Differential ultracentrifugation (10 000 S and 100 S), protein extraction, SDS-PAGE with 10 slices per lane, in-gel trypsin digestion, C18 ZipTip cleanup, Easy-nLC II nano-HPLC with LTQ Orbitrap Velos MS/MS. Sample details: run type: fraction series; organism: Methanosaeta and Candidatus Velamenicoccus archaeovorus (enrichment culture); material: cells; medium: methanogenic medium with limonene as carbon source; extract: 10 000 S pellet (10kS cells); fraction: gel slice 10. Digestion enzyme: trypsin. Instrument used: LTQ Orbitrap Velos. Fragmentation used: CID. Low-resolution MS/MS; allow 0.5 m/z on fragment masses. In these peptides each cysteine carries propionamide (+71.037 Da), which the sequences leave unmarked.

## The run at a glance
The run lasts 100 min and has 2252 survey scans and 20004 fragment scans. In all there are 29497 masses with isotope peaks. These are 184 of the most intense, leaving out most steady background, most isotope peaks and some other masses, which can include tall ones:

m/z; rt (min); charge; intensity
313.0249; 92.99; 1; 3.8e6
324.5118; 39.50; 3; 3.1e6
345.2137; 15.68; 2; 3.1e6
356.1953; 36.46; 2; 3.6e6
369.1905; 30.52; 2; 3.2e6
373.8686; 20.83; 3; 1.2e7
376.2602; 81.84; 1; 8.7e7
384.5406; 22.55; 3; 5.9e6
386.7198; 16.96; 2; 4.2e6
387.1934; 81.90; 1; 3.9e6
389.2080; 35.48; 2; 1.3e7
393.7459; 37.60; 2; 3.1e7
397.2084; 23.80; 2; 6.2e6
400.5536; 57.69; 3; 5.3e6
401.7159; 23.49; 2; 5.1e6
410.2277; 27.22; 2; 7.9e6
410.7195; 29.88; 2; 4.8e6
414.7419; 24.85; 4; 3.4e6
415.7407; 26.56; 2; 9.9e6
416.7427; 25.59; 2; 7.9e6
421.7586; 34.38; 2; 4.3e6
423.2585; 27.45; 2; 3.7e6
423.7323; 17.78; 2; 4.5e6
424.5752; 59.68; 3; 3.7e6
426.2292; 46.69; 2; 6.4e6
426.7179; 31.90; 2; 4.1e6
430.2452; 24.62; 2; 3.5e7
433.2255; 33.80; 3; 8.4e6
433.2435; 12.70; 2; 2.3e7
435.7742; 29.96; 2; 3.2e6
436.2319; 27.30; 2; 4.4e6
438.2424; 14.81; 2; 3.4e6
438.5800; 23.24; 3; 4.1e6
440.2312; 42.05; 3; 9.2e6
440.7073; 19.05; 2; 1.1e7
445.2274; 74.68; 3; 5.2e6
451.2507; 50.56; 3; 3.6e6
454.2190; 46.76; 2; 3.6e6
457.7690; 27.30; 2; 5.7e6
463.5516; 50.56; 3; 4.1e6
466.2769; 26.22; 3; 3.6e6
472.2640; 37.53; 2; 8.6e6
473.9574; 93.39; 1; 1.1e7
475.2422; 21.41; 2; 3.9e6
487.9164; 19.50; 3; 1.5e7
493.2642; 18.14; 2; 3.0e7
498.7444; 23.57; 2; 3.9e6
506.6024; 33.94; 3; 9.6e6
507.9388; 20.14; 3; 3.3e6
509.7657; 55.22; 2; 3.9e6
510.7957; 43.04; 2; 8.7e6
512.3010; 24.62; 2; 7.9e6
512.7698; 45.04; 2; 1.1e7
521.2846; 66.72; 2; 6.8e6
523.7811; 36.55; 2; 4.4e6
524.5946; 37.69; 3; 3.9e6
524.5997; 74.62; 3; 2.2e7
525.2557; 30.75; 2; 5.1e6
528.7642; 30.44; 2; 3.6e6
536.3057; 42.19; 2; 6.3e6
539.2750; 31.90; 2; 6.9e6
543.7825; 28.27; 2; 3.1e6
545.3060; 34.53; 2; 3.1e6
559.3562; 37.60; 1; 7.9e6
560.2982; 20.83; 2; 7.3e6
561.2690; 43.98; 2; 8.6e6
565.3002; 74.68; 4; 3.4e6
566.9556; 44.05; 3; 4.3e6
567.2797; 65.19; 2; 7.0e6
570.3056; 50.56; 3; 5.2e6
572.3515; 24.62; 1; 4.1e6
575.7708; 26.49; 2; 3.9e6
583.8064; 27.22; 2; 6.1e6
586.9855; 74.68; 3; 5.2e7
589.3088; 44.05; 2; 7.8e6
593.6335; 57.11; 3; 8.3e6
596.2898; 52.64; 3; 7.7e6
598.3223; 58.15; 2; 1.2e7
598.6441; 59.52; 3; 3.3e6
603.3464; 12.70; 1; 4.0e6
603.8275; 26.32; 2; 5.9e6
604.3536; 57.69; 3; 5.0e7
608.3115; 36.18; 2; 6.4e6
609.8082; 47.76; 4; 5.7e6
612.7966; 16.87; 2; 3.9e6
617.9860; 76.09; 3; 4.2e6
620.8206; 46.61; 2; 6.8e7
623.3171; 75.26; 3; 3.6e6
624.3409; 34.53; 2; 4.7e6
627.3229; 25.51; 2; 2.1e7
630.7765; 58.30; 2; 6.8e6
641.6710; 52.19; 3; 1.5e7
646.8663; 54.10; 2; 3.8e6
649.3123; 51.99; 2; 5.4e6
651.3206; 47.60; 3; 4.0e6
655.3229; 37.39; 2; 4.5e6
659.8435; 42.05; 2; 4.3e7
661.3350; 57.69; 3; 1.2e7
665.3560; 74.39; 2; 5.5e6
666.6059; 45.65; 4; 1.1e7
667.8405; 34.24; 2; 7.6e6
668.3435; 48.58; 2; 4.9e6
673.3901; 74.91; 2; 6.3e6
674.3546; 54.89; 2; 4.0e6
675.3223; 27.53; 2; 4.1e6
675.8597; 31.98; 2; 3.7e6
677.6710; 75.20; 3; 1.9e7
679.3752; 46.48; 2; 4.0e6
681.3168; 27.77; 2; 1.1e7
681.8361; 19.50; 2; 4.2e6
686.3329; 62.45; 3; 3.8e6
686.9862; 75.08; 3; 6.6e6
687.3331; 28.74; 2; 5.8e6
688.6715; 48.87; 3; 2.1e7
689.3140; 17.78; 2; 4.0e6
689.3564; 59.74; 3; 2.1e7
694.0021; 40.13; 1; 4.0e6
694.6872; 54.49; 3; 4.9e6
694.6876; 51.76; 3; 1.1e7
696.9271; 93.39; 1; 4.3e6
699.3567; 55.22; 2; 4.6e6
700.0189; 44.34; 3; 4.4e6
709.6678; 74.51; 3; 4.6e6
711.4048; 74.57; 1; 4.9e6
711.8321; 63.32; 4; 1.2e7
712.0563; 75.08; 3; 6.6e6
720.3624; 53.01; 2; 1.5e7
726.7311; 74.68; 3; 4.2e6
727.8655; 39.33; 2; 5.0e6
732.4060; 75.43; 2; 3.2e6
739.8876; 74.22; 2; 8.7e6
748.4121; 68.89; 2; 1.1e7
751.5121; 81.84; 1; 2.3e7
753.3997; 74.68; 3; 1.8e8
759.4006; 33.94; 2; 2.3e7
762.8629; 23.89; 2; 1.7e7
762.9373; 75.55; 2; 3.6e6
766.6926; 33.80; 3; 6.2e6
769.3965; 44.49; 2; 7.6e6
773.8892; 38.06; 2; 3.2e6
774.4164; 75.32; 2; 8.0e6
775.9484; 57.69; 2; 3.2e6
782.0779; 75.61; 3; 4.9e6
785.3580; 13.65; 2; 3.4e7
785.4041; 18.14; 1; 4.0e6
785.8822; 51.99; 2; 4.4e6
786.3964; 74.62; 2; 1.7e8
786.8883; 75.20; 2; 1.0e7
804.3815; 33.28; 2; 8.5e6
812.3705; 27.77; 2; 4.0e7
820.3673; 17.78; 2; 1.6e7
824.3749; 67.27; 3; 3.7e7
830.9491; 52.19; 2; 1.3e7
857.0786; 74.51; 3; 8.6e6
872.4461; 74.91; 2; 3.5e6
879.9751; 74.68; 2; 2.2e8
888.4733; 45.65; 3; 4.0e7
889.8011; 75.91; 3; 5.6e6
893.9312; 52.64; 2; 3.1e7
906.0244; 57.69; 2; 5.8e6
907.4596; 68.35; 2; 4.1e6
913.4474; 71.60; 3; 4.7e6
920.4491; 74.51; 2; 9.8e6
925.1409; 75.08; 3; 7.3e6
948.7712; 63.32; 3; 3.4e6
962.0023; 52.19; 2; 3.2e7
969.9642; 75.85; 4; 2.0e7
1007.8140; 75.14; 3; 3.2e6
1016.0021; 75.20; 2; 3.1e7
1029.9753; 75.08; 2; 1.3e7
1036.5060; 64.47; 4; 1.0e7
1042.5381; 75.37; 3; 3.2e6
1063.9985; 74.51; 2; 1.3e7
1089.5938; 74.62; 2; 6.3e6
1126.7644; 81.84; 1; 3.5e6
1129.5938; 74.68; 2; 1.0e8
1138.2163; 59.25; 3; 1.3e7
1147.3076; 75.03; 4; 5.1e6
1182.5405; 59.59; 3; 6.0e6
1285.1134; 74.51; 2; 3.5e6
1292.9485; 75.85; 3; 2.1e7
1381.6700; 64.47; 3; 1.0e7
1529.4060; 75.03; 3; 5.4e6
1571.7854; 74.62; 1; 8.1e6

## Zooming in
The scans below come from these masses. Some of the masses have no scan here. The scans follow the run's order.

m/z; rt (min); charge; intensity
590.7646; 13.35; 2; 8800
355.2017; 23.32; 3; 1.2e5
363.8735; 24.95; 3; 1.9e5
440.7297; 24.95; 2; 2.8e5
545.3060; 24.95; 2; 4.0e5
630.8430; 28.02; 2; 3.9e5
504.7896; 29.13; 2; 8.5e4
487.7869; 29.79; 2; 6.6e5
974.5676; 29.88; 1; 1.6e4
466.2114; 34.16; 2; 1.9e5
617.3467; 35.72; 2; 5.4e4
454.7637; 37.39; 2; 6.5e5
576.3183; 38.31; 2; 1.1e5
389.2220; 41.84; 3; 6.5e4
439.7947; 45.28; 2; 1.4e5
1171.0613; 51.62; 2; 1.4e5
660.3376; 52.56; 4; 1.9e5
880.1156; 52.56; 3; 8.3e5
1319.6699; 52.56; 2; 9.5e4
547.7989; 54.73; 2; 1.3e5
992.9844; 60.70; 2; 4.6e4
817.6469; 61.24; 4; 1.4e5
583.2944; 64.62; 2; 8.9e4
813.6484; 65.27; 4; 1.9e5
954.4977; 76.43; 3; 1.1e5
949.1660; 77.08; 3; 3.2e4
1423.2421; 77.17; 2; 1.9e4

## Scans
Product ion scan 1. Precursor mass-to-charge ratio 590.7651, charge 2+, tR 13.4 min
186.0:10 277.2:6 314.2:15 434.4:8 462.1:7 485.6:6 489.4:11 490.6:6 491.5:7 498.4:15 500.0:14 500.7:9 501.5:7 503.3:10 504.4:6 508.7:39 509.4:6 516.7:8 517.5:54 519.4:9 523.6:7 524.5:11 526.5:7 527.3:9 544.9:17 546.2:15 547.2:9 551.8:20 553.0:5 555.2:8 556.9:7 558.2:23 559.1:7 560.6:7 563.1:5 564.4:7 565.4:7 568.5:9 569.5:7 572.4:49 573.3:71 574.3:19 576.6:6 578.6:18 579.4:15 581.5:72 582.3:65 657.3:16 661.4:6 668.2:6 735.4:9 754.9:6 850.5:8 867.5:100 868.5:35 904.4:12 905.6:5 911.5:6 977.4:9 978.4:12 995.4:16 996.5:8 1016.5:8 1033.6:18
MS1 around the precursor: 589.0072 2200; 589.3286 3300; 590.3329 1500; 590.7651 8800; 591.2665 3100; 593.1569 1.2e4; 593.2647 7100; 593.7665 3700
Interpretation: GQQPLHENEE (99%)
Labelled peaks: 186.0 [b2]; 277.2 [y2]; 314.2 [b3]; 434.4 [y7^2]; 489.4 [y8-18^2]; 498.4 [y8^2]; 517.5 [b9^2]; 524.5 [b5]; 581.5 [precursor-18^2]; 657.3 [y5]; 661.4 [b6]; 850.5 [y7-17]; 867.5 [y7]; 868.5 [y7 13C]; 904.4 [b8]; 905.6 [b8 13C]; 978.4 [y8-17]; 995.4 [y8]; 996.5 [y8 13C]; 1016.5 [b9-17]; 1033.6 [b9]

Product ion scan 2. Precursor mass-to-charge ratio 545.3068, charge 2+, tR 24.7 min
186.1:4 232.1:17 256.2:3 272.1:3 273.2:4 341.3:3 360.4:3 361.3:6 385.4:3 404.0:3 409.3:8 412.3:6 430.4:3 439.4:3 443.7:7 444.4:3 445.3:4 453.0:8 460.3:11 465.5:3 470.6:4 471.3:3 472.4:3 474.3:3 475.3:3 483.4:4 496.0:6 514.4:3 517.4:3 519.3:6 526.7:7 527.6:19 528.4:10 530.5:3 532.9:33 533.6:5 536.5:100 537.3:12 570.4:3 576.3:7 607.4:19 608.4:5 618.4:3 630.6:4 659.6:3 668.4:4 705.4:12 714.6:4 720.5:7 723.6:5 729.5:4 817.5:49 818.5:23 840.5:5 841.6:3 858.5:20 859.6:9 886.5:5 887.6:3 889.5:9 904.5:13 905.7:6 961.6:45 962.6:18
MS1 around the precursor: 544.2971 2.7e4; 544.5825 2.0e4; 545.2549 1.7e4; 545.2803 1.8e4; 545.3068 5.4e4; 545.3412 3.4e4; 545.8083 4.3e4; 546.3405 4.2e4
Interpretation: KGSPLFVEGR (99%)
Labelled peaks: 186.1 [b2]; 232.1 [y2]; 256.2 [b3-17]; 273.2 [b3]; 361.3 [y3]; 453.0 [y8^2]; 460.3 [y4]; 483.4 [b5]; 536.5 [precursor-18^2]; 607.4 [y5]; 608.4 [y5 13C]; 630.6 [b6]; 720.5 [y6]; 729.5 [b7]; 817.5 [y7]; 818.5 [y7 13C]; 840.5 [b8-18]; 858.5 [b8]; 859.6 [b8 13C]; 886.5 [y8-18]; 887.6 [y8-18 13C]; 904.5 [y8]; 905.7 [y8 13C]; 961.6 [y9]; 962.6 [y9 13C]

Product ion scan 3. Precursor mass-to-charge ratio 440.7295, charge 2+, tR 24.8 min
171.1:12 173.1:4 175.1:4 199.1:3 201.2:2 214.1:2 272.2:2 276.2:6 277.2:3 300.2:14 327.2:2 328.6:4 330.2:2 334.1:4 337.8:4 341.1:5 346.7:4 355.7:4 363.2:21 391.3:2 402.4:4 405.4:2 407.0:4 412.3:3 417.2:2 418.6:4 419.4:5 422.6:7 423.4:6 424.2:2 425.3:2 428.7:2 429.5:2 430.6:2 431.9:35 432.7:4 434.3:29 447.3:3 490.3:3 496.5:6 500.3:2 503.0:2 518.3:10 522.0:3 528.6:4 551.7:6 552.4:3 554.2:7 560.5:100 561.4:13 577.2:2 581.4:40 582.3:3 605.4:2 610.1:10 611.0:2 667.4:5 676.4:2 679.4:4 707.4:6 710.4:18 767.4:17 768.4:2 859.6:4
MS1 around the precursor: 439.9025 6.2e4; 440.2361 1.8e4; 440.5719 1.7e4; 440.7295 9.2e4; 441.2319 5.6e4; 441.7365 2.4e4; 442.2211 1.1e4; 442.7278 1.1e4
Interpretation: LGEFASTR (99%)
Labelled peaks: 171.1 [b2]; 175.1 [y1]; 272.2 [a3]; 276.2 [y2]; 300.2 [b3]; 363.2 [y3]; 417.2 [y4-17]; 431.9 [precursor-18^2]; 434.3 [y4]; 447.3 [b4]; 490.3 [a5]; 500.3 [b5-18]; 518.3 [b5]; 581.4 [y5]; 582.3 [y5 13C]; 605.4 [b6]; 710.4 [y6]; 767.4 [y7]; 768.4 [y7 13C]

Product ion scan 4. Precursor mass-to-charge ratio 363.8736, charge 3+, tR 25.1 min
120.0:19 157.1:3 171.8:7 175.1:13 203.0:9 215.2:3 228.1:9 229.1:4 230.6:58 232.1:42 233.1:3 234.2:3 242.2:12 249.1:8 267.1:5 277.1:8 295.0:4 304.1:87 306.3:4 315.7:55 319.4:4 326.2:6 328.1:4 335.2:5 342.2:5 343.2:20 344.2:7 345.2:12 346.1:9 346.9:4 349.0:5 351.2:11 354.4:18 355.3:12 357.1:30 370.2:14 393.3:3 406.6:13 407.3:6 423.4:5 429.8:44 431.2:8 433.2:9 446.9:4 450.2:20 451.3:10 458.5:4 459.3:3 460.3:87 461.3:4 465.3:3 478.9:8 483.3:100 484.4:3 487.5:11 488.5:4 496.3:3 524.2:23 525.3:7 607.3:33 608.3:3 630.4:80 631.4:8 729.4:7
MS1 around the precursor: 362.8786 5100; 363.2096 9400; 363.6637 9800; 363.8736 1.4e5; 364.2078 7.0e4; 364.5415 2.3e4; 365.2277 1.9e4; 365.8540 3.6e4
The same neutral mass as scan 2, at another charge and at about the same time. The peaks in common include that scan's b5, b6, b7, y2, y4 and y5.
Interpretation: KGSPLFVEGR (99%)
Labelled peaks: 120.0 [imm(F)]; 157.1 [y1-18]; 175.1 [y1]; 230.6 [y4^2]; 232.1 [y2]; 242.2 [b5^2]; 304.1 [y5^2]; 315.7 [b6^2]; 343.2 [y3-18]; 370.2 [b4]; 429.8 [b8^2]; 460.3 [y4]; 461.3 [y4 13C]; 465.3 [b5-18]; 483.3 [b5]; 484.4 [b5 13C]; 607.3 [y5]; 608.3 [y5 13C]; 630.4 [b6]; 631.4 [b6 13C]; 729.4 [b7]

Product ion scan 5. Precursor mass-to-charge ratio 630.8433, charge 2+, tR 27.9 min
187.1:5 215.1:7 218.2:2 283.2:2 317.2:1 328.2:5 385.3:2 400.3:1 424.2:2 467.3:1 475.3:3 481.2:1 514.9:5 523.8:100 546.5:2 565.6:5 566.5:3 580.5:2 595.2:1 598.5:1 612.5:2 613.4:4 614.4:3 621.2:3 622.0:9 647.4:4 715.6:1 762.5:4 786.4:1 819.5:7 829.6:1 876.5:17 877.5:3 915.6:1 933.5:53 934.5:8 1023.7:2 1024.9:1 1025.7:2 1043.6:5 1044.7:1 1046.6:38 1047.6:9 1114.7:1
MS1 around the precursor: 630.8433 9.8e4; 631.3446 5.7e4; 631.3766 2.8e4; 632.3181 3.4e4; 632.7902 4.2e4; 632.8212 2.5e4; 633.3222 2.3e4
Interpretation: TIIGGGDTASAVAK (99%)
Labelled peaks: 187.1 [a2]; 215.1 [b2]; 218.2 [y2]; 328.2 [b3]; 385.3 [b4]; 475.3 [y5]; 514.9 [y12-18^2]; 523.8 [y12^2]; 546.5 [y6]; 614.4 [b7]; 622.0 [precursor-18^2]; 647.4 [y7]; 762.5 [y8]; 786.4 [b9]; 819.5 [y9]; 876.5 [y10]; 877.5 [y10 13C]; 915.6 [y11-18]; 933.5 [y11]; 934.5 [y11 13C]; 1025.7 [b12-18]; 1043.6 [b12]; 1044.7 [b12 13C]; 1046.6 [y12]; 1047.6 [y12 13C]; 1114.7 [b13]

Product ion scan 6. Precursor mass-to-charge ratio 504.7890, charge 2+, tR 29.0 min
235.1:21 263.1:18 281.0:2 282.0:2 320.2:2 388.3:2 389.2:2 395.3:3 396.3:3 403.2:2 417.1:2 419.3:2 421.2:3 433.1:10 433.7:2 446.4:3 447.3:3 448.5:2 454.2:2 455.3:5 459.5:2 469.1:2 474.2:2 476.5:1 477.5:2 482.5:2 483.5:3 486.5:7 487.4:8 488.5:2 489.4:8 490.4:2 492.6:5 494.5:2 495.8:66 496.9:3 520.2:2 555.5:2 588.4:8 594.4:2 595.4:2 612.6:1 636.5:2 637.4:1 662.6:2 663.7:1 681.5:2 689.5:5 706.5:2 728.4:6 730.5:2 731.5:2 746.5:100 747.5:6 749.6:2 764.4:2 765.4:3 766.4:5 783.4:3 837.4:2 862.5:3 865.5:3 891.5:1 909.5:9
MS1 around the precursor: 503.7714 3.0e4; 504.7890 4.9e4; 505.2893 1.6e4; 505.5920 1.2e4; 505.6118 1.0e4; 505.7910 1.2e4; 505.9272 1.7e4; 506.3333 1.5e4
Interpretation: VYGTVTLGAK (99%)
Labelled peaks: 235.1 [a2]; 263.1 [b2]; 320.2 [b3]; 421.2 [b4]; 455.3 [y9^2]; 489.4 [y5]; 490.4 [y5 13C]; 495.8 [precursor-18^2]; 588.4 [y6]; 689.5 [y7]; 706.5 [a7]; 728.4 [y8-18]; 746.5 [y8]; 747.5 [y8 13C]; 862.5 [b9]; 909.5 [y9]

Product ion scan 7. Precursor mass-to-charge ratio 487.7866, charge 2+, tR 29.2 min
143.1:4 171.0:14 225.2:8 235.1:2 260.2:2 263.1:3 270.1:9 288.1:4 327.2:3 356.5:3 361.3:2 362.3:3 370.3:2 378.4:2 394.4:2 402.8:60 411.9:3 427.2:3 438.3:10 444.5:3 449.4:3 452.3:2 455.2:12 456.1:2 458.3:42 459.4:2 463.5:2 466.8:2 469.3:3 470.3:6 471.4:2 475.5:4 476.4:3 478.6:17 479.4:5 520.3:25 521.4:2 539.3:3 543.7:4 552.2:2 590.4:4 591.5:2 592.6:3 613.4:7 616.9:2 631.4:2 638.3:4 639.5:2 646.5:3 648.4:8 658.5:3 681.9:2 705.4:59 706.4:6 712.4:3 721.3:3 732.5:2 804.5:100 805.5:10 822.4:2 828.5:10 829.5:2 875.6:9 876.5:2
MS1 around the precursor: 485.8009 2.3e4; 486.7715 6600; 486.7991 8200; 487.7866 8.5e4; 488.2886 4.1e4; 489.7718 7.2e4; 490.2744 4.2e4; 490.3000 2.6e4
Interpretation: VAVGQPYLK (99%)
Labelled peaks: 143.1 [a2]; 171.0 [b2]; 260.2 [y2]; 270.1 [b3]; 327.2 [b4]; 402.8 [y7^2]; 427.2 [a5]; 438.3 [b5-17 or y8^2]; 455.2 [b5]; 456.1 [b5 13C]; 478.6 [precursor-18^2]; 520.3 [y4]; 521.4 [y4 13C]; 648.4 [y5]; 705.4 [y6]; 706.4 [y6 13C]; 804.5 [y7]; 805.5 [y7 13C]; 828.5 [b8]; 829.5 [b8 13C]; 875.6 [y8]; 876.5 [y8 13C]

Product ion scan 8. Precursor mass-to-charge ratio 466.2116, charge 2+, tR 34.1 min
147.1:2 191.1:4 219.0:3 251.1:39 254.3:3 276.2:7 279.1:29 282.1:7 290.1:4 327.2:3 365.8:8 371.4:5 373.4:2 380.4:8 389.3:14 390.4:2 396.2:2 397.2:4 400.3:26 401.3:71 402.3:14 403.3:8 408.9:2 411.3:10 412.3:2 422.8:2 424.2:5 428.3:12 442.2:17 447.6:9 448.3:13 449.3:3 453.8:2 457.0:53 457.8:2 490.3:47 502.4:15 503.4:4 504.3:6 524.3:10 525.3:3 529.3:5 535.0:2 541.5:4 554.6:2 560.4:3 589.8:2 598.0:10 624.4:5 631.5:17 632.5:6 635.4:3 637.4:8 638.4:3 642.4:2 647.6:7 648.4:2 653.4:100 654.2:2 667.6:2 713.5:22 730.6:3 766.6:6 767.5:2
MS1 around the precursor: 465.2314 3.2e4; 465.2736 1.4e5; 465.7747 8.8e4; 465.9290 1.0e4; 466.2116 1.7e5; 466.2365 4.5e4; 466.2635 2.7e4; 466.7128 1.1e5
Interpretation: DYYSLDR (80%)
Labelled peaks: 251.1 [a2]; 279.1 [b2]; 290.1 [y2]; 403.3 [y3]; 424.2 [b3-18]; 442.2 [b3]; 457.0 [precursor-18^2]; 490.3 [y4]; 529.3 [b4]; 624.4 [b5-18]; 635.4 [y5-18]; 642.4 [b5]; 653.4 [y5]

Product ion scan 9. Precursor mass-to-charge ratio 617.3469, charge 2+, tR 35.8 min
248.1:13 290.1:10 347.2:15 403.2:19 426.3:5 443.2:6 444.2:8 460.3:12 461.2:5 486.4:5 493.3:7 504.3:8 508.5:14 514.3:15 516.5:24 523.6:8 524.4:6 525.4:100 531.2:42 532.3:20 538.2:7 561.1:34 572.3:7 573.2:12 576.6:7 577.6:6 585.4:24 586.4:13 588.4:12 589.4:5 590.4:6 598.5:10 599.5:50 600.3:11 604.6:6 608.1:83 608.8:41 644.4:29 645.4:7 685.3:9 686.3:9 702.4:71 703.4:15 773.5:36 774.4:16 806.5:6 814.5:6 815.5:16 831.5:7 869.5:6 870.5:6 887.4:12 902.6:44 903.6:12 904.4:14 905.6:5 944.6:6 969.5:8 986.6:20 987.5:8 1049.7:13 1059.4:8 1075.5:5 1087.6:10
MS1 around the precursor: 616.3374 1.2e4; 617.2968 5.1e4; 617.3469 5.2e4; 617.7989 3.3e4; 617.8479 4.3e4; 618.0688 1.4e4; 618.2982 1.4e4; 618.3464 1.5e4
Interpretation: LAM[Oxidation]SLNQIVTK (99%)
Labelled peaks: 248.1 [y2]; 347.2 [y3]; 460.3 [y4]; 504.3 [a5]; 514.3 [b5-18]; 516.5 [y9-18^2]; 525.4 [y9^2]; 561.1 [y10^2]; 588.4 [y5]; 589.4 [y5 13C]; 608.1 [precursor-18^2]; 685.3 [y6-17]; 702.4 [y6]; 703.4 [y6 13C]; 774.4 [b7]; 815.5 [y7]; 869.5 [b8-18]; 870.5 [b8-17]; 887.4 [b8]; 902.6 [y8]; 903.6 [y8 13C]; 969.5 [b9-17]; 986.6 [b9]; 987.5 [b9 13C]; 1049.7 [y9]; 1087.6 [b10]

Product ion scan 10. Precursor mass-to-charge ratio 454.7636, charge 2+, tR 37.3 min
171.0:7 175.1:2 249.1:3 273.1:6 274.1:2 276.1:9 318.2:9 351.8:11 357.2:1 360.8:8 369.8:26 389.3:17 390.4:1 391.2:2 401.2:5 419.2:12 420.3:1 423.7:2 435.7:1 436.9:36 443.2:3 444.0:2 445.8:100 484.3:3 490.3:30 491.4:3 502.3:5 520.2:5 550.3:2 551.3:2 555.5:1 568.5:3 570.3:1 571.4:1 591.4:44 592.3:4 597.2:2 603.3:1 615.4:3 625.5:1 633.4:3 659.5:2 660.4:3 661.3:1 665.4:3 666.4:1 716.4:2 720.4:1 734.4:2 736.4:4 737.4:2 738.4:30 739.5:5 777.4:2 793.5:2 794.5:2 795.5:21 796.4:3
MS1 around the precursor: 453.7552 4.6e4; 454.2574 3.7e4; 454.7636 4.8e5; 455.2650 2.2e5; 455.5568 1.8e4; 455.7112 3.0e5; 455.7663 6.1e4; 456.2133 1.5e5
Interpretation: LGFTTITR (99%)
Labelled peaks: 171.0 [b2]; 175.1 [y1]; 276.1 [y2]; 318.2 [b3]; 360.8 [y6-18^2]; 369.8 [y6^2]; 389.3 [y3]; 390.4 [y3 13C]; 391.2 [a4]; 401.2 [b4-18]; 419.2 [b4]; 420.3 [b4 13C]; 445.8 [precursor-18^2]; 490.3 [y4]; 491.4 [y4 13C]; 502.3 [b5-18]; 520.2 [b5]; 591.4 [y5]; 592.3 [y5 13C]; 615.4 [b6-18]; 633.4 [b6]; 716.4 [b7-18]; 734.4 [b7]; 738.4 [y6]; 739.5 [y6 13C]; 777.4 [y7-18]; 795.5 [y7]; 796.4 [y7 13C]

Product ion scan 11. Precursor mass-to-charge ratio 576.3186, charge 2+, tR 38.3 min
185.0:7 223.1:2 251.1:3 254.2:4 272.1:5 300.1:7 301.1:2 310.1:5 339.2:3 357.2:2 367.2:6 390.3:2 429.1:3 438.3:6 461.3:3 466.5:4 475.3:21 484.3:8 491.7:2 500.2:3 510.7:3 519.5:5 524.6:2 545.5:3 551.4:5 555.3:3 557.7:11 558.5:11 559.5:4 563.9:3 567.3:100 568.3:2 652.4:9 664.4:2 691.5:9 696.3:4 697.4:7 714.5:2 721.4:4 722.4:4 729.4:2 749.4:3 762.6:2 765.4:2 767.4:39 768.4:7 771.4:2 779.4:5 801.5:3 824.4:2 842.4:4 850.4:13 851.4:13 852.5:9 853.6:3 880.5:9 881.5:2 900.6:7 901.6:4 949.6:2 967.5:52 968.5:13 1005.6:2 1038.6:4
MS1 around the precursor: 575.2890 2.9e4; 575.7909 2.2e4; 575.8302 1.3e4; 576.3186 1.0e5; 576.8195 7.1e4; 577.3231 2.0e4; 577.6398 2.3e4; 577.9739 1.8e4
Interpretation: LASIDTIQYK (99%)
Labelled peaks: 185.0 [b2]; 254.2 [b3-18]; 272.1 [b3]; 310.1 [y2]; 357.2 [a4]; 367.2 [b4-18]; 438.3 [y3]; 475.3 [y8-18^2]; 484.3 [y8^2]; 500.2 [b5]; 551.4 [y4]; 567.3 [precursor-18^2]; 652.4 [y5]; 714.5 [b7]; 749.4 [y6-18]; 767.4 [y6]; 768.4 [y6 13C]; 824.4 [b8-18]; 842.4 [b8]; 880.5 [y7]; 881.5 [y7 13C]; 949.6 [y8-18]; 967.5 [y8]; 968.5 [y8 13C]; 1005.6 [b9]; 1038.6 [y9]

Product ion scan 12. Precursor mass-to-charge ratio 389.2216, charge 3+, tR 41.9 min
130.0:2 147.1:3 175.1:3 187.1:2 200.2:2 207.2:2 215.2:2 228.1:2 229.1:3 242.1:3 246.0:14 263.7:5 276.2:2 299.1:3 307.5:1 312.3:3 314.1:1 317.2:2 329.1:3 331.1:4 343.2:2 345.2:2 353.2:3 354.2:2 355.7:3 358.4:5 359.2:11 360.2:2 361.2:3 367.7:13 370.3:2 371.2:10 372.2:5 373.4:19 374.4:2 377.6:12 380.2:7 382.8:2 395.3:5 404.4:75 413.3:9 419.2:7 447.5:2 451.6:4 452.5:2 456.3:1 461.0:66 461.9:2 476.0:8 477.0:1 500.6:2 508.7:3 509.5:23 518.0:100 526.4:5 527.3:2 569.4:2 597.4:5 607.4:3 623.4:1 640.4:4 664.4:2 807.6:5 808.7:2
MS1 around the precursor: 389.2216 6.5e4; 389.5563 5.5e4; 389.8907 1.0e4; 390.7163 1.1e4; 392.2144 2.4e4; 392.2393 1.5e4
Interpretation: MNIPLALTHR (99%)
Labelled peaks: 175.1 [y1]; 229.1 [b2-17]; 246.0 [b2]; 299.1 [y5^2]; 312.3 [y2]; 331.1 [a3]; 355.7 [y6^2]; 359.2 [b3]; 360.2 [b3 13C]; 377.6 [b7^2]; 404.4 [y7^2]; 413.3 [y3]; 461.0 [y8^2]; 518.0 [y9^2]; 526.4 [y4]; 527.3 [y4 13C]; 569.4 [b5]; 597.4 [y5]; 640.4 [b6]; 807.6 [y7]; 808.7 [y7 13C]

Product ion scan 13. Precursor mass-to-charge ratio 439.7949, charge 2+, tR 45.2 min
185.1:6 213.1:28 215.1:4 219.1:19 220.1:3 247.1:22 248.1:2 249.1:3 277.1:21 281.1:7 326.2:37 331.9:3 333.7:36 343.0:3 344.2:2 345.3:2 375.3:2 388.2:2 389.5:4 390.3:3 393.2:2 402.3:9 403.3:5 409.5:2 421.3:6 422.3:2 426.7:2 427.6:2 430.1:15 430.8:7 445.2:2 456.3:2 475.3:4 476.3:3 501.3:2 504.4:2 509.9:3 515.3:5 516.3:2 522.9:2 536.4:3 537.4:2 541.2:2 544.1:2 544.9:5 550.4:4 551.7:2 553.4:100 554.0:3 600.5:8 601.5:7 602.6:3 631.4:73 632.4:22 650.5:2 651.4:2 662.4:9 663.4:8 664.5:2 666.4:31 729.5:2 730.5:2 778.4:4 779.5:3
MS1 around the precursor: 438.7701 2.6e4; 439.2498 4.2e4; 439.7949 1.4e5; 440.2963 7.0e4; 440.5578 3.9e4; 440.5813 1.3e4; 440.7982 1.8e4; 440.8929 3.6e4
Interpretation: VLLPLAPR (98%)
Labelled peaks: 185.1 [a2]; 213.1 [b2]; 277.1 [y5^2]; 326.2 [b3]; 333.7 [y6^2]; 553.4 [y5]; 666.4 [y6]

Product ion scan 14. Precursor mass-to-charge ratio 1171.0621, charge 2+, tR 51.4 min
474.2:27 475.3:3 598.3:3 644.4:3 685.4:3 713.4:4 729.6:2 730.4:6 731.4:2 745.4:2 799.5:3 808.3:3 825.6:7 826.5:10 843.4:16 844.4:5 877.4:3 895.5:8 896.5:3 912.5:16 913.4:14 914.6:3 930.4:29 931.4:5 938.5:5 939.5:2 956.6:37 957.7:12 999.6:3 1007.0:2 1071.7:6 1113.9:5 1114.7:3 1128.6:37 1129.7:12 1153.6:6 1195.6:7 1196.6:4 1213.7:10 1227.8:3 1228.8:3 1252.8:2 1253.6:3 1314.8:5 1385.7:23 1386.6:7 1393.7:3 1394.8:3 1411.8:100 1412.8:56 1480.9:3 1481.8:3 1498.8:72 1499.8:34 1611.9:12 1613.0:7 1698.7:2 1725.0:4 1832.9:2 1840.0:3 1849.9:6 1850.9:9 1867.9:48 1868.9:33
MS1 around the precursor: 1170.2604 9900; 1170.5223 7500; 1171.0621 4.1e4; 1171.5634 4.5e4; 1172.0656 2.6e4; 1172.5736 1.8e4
Interpretation: unassigned

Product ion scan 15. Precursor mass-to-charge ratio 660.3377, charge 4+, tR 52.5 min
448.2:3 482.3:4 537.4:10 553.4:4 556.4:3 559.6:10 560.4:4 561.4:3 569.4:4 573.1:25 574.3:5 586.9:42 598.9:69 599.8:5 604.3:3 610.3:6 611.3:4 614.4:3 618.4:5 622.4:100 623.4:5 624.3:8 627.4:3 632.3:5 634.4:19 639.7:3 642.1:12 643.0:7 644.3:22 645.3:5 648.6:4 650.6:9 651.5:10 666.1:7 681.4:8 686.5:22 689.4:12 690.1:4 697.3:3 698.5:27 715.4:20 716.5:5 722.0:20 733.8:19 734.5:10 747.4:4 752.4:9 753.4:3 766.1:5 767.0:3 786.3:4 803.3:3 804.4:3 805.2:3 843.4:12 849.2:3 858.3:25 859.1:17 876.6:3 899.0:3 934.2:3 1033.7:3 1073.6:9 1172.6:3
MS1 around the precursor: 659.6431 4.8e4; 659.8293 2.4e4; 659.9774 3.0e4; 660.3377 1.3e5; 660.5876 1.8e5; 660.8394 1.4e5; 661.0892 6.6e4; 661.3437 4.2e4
Interpretation: FGVTAQAPVMAVAAGAPGAGAGAAAPAEEK (90%)
Labelled peaks: 537.4 [b11^2]; 586.9 [b12^2]; 598.9 [y14^2]; 604.3 [b6]; 622.4 [b13^2]; 634.4 [y15^2]; 644.3 [y6]; 645.3 [y6 13C]; 686.5 [b15^2]; 689.4 [y17-18^2]; 697.3 [y7-18]; 698.5 [y17^2]; 715.4 [y7]; 716.5 [y7 13C]; 722.0 [b16^2]; 733.8 [y18^2]; 843.4 [y9]; 1172.6 [b12]

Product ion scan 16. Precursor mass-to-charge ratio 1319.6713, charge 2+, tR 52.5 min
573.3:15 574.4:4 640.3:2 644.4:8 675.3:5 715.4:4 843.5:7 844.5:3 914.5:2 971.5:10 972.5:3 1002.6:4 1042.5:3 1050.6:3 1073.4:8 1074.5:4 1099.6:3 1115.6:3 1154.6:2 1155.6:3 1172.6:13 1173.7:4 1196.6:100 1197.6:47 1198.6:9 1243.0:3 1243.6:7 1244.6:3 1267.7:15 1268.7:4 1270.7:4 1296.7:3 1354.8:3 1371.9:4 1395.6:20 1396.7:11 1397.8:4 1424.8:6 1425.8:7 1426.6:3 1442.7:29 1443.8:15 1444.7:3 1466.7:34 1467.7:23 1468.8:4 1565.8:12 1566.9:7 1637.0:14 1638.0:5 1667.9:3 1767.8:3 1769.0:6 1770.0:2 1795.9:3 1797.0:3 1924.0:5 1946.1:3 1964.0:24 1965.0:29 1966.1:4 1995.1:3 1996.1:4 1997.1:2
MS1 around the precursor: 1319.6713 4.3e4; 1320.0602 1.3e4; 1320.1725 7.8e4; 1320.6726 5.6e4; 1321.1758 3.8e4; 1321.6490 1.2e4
The same neutral mass as scan 15, at another charge and at about the same time. The peaks in common include that scan's b12, y6 and y7.
Interpretation: FGVTAQAPVMAVAAGAPGAGAGAAAPAEEK (99%)
Labelled peaks: 573.3 [y5]; 574.4 [y5 13C]; 644.4 [y6]; 675.3 [b7]; 715.4 [y7]; 914.5 [y10]; 971.5 [y11]; 972.5 [y11 13C]; 1002.6 [b10]; 1042.5 [y12]; 1099.6 [y13]; 1154.6 [b12-18]; 1155.6 [b12-17]; 1172.6 [b12]; 1173.7 [b12 13C]; 1196.6 [y14]; 1197.6 [y14 13C]; 1243.6 [b13]; 1244.6 [b13 13C]; 1267.7 [y15]; 1268.7 [y15 13C]; 1296.7 [b14-18]; 1354.8 [b15-17]; 1395.6 [y17]; 1396.7 [y17 13C]; 1424.8 [b16-18]; 1425.8 [b16-17]; 1426.6 [b16-17 13C]; 1442.7 [b16]; 1443.8 [b16 13C]; 1466.7 [y18]; 1467.7 [y18 13C]; 1565.8 [y19]; 1566.9 [y19 13C]; 1637.0 [y20]; 1638.0 [y20 13C]; 1667.9 [b19]; 1767.8 [y21]; 1795.9 [b21]; 1797.0 [b21 13C]; 1924.0 [b23]; 1946.1 [y23-18]; 1964.0 [y23]; 1965.0 [y23 13C]

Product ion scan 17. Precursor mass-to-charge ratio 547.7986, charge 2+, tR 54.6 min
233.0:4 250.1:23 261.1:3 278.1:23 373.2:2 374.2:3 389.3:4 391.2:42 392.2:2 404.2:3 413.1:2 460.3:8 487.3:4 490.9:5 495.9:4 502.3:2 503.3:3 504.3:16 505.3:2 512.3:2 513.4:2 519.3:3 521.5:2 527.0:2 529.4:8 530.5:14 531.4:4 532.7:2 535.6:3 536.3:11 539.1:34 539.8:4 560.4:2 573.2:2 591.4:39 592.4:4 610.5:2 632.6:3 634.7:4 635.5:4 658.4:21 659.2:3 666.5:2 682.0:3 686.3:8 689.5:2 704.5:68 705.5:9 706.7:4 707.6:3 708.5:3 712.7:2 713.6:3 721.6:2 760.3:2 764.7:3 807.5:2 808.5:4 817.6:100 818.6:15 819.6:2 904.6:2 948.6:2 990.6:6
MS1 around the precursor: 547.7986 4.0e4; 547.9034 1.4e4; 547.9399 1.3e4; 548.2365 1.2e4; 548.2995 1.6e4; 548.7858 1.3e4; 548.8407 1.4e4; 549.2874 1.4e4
Interpretation: NYLIMALEK (99%)
Labelled peaks: 250.1 [a2]; 261.1 [b2-17]; 278.1 [b2]; 373.2 [b3-18]; 374.2 [b3-17]; 389.3 [y3]; 391.2 [b3]; 392.2 [b3 13C]; 460.3 [y4]; 487.3 [b4-17]; 504.3 [b4]; 505.3 [b4 13C]; 539.1 [precursor-18^2]; 591.4 [y5]; 592.4 [y5 13C]; 689.5 [b6-17]; 704.5 [y6]; 705.5 [y6 13C]; 817.6 [y7]; 818.6 [y7 13C]; 948.6 [b8]

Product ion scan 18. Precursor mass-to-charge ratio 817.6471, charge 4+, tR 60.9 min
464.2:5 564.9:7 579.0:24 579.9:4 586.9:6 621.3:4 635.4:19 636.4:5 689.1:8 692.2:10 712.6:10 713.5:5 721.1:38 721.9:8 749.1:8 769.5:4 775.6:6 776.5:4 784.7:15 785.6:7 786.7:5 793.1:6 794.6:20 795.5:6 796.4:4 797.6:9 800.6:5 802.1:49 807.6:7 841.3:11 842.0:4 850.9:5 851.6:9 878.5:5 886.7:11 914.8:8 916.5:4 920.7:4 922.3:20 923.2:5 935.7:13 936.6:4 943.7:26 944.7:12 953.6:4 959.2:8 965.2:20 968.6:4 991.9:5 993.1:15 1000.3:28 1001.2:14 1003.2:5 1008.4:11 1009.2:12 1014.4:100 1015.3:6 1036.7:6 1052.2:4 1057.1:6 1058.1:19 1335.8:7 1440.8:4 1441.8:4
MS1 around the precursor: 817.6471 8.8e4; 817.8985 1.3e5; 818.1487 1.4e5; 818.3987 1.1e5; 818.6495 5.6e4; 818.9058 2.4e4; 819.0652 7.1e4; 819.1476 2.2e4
Interpretation: PMFENQTNGHIINALFPQSNAHNIDLM[Oxidation]GK (98%)
Labelled peaks: 464.2 [y4]; 579.0 [y5 or b10^2]; 635.4 [b11^2]; 692.2 [y6]; 721.1 [y13^2]; 784.7 [b14^2]; 794.6 [y14^2]; 841.3 [b15^2 or y23^3]; 850.9 [y15^2]; 886.7 [y16^2]; 935.7 [b25^3]; 943.7 [y17^2]; 1000.3 [y18^2]; 1014.4 [y9]; 1015.3 [y9 13C]

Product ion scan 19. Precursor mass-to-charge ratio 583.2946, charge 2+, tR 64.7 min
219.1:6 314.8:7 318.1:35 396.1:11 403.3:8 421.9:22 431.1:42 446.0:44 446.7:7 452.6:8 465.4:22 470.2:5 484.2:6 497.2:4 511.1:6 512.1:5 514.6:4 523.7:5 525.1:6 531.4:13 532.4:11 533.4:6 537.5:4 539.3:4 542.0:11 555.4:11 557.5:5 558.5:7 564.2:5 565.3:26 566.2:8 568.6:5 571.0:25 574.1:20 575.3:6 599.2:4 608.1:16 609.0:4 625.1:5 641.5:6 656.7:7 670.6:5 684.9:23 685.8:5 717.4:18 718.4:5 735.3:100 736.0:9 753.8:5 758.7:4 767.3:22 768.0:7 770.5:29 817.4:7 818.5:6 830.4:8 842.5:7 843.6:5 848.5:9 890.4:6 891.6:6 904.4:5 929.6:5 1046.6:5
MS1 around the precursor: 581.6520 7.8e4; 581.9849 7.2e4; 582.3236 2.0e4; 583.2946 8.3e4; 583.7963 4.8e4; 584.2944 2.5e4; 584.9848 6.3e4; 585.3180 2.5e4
Interpretation: AFVLPLEEM[Oxidation]T (99%)
Labelled peaks: 219.1 [b2]; 318.1 [b3]; 396.1 [y3]; 403.3 [a4]; 431.1 [b4]; 525.1 [y4]; 574.1 [precursor-18^2]; 641.5 [b6]; 717.4 [y6-18]; 718.4 [y6-18 13C]; 735.3 [y6]; 770.5 [b7]; 830.4 [y7-18]; 848.5 [y7]; 929.6 [y8-18]; 1046.6 [b9]

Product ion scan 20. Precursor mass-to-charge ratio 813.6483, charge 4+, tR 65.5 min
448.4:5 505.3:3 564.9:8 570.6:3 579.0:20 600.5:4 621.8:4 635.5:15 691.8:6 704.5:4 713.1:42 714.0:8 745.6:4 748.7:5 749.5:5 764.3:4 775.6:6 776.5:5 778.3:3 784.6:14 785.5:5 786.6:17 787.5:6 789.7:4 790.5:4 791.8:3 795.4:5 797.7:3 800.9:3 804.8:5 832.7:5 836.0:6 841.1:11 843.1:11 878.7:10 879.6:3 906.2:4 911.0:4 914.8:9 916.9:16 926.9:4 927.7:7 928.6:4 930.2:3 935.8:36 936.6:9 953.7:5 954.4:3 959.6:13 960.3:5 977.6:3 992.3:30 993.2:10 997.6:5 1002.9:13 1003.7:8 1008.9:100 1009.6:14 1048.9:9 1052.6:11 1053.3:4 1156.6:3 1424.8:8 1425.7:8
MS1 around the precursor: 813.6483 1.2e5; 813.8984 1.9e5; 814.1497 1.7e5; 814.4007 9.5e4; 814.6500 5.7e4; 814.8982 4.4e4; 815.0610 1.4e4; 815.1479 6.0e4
Relative to scan 18, the neutral mass is about 16.00 Da lighter. The peaks in common include that scan's b11^2 and b14^2. Shifted by that mass, divided by the ion's charge: that scan's y4 to 448.4, y13^2 to 713.1, y14^2 to 786.6, y15^2 to 843.1, y18^2 to 992.3.
Interpretation: PMFENQTNGHIINALFPQSNAHNIDLMGK (99%)
Labelled peaks: 448.4 [y4]; 505.3 [b4]; 579.0 [b10^2]; 635.5 [b11^2]; 713.1 [y13^2]; 784.6 [b14^2]; 786.6 [y14^2]; 790.5 [y7]; 841.1 [b15^2]; 843.1 [y15^2]; 878.7 [y16^2 or y24^3]; 914.8 [b16^2]; 935.8 [y17^2 or b25^3]; 959.6 [y26^3]; 992.3 [y18^2]; 1008.9 [y27^3]; 1048.9 [y19^2]; 1052.6 [y28^3]; 1156.6 [b10]; 1424.8 [y13]; 1425.7 [y13 13C]

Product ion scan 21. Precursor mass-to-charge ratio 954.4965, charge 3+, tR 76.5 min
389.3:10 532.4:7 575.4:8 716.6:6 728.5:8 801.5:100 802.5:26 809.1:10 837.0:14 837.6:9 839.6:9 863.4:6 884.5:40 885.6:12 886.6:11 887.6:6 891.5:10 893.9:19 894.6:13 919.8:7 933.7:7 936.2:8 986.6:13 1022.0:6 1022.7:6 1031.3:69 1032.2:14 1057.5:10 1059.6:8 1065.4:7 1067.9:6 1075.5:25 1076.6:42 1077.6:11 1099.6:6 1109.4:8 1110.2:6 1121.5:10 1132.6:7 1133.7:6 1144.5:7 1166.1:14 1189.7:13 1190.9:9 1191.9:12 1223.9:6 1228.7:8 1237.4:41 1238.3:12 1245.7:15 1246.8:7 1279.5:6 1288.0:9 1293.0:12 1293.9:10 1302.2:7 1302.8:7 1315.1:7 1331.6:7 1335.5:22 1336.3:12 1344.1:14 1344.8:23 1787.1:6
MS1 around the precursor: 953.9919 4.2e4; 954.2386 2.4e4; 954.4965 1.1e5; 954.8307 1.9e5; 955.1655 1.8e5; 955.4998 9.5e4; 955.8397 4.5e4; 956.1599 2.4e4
Interpretation: ISESDPVYAIGIVSQLLQM[Oxidation]PEWTLR (99%)
Labelled peaks: 389.3 [y3]; 532.4 [b5]; 575.4 [y4]; 716.6 [b14^2]; 728.5 [b7]; 801.5 [y6]; 802.5 [y6 13C]; 809.1 [y13^2]; 837.0 [b16^2]; 863.4 [a8]; 884.5 [b17-18^2]; 891.5 [b8]; 893.9 [b17^2 or y15^2]; 1031.3 [b19^2]; 1057.5 [b10-18]; 1067.9 [y18^2]; 1075.5 [b10]; 1076.6 [y8]; 1077.6 [y8 13C]; 1132.6 [b11]; 1166.1 [y20^2]; 1189.7 [y9]; 1190.9 [y9 13C]; 1237.4 [b22^2]; 1245.7 [b12]; 1246.8 [b12 13C]; 1288.0 [b23^2]; 1302.8 [y10]; 1331.6 [y23^2]; 1335.5 [b24-18^2]; 1344.1 [b24^2]; 1344.8 [b13]; 1787.1 [y15]

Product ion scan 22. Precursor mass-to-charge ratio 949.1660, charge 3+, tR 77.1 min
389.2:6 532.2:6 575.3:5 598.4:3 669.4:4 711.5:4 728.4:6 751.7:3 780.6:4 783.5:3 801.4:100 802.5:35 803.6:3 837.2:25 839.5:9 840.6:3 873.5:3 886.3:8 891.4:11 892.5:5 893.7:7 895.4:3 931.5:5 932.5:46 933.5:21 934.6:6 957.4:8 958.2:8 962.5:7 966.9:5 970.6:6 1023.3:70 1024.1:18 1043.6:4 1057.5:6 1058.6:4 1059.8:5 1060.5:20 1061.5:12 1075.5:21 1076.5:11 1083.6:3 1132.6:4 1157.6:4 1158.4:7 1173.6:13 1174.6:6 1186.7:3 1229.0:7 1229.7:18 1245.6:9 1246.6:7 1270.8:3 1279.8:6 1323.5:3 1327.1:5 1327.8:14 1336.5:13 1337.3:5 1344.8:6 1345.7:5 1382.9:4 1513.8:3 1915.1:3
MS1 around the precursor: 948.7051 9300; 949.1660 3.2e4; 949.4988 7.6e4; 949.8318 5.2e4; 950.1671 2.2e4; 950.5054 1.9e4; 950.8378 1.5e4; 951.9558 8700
Against scan 21, the neutral mass is about 15.99 Da lighter. Recurring here: scan 21's b8, b10, b11, b12, b13, b16^2, y4 and y6. Shifted by that mass, divided by the ion's charge: scan 21's b19^2 to 1023.3, b23^2 to 1279.8, b24^2 to 1336.5, y8 to 1060.5, y9 to 1173.6.
Interpretation: ISESDPVYAIGIVSQLLQMPEWTLR (99%)
Labelled peaks: 532.2 [b5]; 575.3 [y4]; 728.4 [b7]; 751.7 [y12^2]; 780.6 [b15^2]; 783.5 [y6-18]; 801.4 [y6]; 802.5 [y6 13C]; 837.2 [b16^2]; 873.5 [b8-18]; 886.3 [y15^2]; 891.4 [b8]; 892.5 [b8 13C]; 893.7 [b17^2]; 932.5 [y7]; 933.5 [y7 13C]; 957.4 [b18^2]; 962.5 [b9]; 1023.3 [b19^2]; 1043.6 [y8-17]; 1057.5 [b10-18]; 1058.6 [b10-18 13C]; 1059.8 [y18^2]; 1060.5 [y8]; 1061.5 [y8 13C]; 1075.5 [b10]; 1076.5 [b10 13C]; 1132.6 [b11]; 1157.6 [y20^2]; 1173.6 [y9]; 1174.6 [y9 13C]; 1245.6 [b12]; 1246.6 [b12 13C]; 1270.8 [b23-18^2]; 1279.8 [b23^2]; 1336.5 [b24^2]; 1344.8 [b13]; 1345.7 [b13 13C]

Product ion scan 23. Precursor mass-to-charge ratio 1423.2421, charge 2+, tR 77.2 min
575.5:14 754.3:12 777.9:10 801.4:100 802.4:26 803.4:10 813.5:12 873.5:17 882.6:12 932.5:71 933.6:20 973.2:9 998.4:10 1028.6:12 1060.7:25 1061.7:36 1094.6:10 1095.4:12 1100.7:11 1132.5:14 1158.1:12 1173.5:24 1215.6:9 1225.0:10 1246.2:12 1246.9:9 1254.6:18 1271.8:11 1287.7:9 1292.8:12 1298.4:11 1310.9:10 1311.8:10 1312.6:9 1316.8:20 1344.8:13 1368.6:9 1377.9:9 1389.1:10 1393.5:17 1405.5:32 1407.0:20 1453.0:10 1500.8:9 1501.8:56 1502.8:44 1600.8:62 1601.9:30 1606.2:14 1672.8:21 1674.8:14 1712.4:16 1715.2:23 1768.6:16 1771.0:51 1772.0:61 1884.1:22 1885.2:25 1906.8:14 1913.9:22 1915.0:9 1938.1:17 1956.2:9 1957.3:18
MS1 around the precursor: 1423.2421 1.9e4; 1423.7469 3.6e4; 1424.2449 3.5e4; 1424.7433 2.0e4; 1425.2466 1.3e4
Same neutral mass as scan 22, at another charge and at about the same time. The peaks in common include that scan's b11, b13, y4, y6, y7, y8 and y9.
Interpretation: ISESDPVYAIGIVSQLLQMPEWTLR (99%)
Labelled peaks: 575.5 [y4]; 801.4 [y6]; 802.4 [y6 13C]; 873.5 [b8-18]; 932.5 [y7]; 933.6 [y7 13C]; 1060.7 [y8]; 1132.5 [b11]; 1173.5 [y9]; 1344.8 [b13]; 1501.8 [y12]; 1502.8 [y12 13C]; 1600.8 [y13]; 1601.9 [y13 13C]; 1672.8 [b16]; 1771.0 [y15]; 1772.0 [y15 13C]; 1884.1 [y16]; 1885.2 [y16 13C]; 1913.9 [b18]; 1915.0 [b18 13C]; 1938.1 [y17-17]

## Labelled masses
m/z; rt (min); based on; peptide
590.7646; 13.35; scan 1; GQQPLHENEE
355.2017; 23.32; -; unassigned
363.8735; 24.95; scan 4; KGSPLFVEGR
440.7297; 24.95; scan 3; LGEFASTR
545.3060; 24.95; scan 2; KGSPLFVEGR
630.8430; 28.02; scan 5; TIIGGGDTASAVAK
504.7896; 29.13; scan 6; VYGTVTLGAK
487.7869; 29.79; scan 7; VAVGQPYLK
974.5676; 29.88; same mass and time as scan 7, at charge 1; VAVGQPYLK
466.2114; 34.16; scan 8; DYYSLDR (uncertain)
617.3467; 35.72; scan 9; LAM[Oxidation]SLNQIVTK
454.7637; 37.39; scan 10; LGFTTITR
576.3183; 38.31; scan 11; LASIDTIQYK
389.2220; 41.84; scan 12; MNIPLALTHR
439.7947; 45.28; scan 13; VLLPLAPR
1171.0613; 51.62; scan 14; unassigned
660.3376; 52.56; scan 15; FGVTAQAPVMAVAAGAPGAGAGAAAPAEEK
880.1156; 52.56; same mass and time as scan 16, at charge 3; FGVTAQAPVMAVAAGAPGAGAGAAAPAEEK
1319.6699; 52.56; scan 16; FGVTAQAPVMAVAAGAPGAGAGAAAPAEEK
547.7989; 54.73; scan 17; NYLIMALEK
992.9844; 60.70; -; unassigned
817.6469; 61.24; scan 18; PMFENQTNGHIINALFPQSNAHNIDLM[Oxidation]GK
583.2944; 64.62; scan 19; AFVLPLEEM[Oxidation]T
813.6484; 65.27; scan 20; PMFENQTNGHIINALFPQSNAHNIDLMGK
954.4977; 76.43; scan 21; ISESDPVYAIGIVSQLLQM[Oxidation]PEWTLR
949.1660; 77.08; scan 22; ISESDPVYAIGIVSQLLQMPEWTLR
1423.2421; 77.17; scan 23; ISESDPVYAIGIVSQLLQMPEWTLR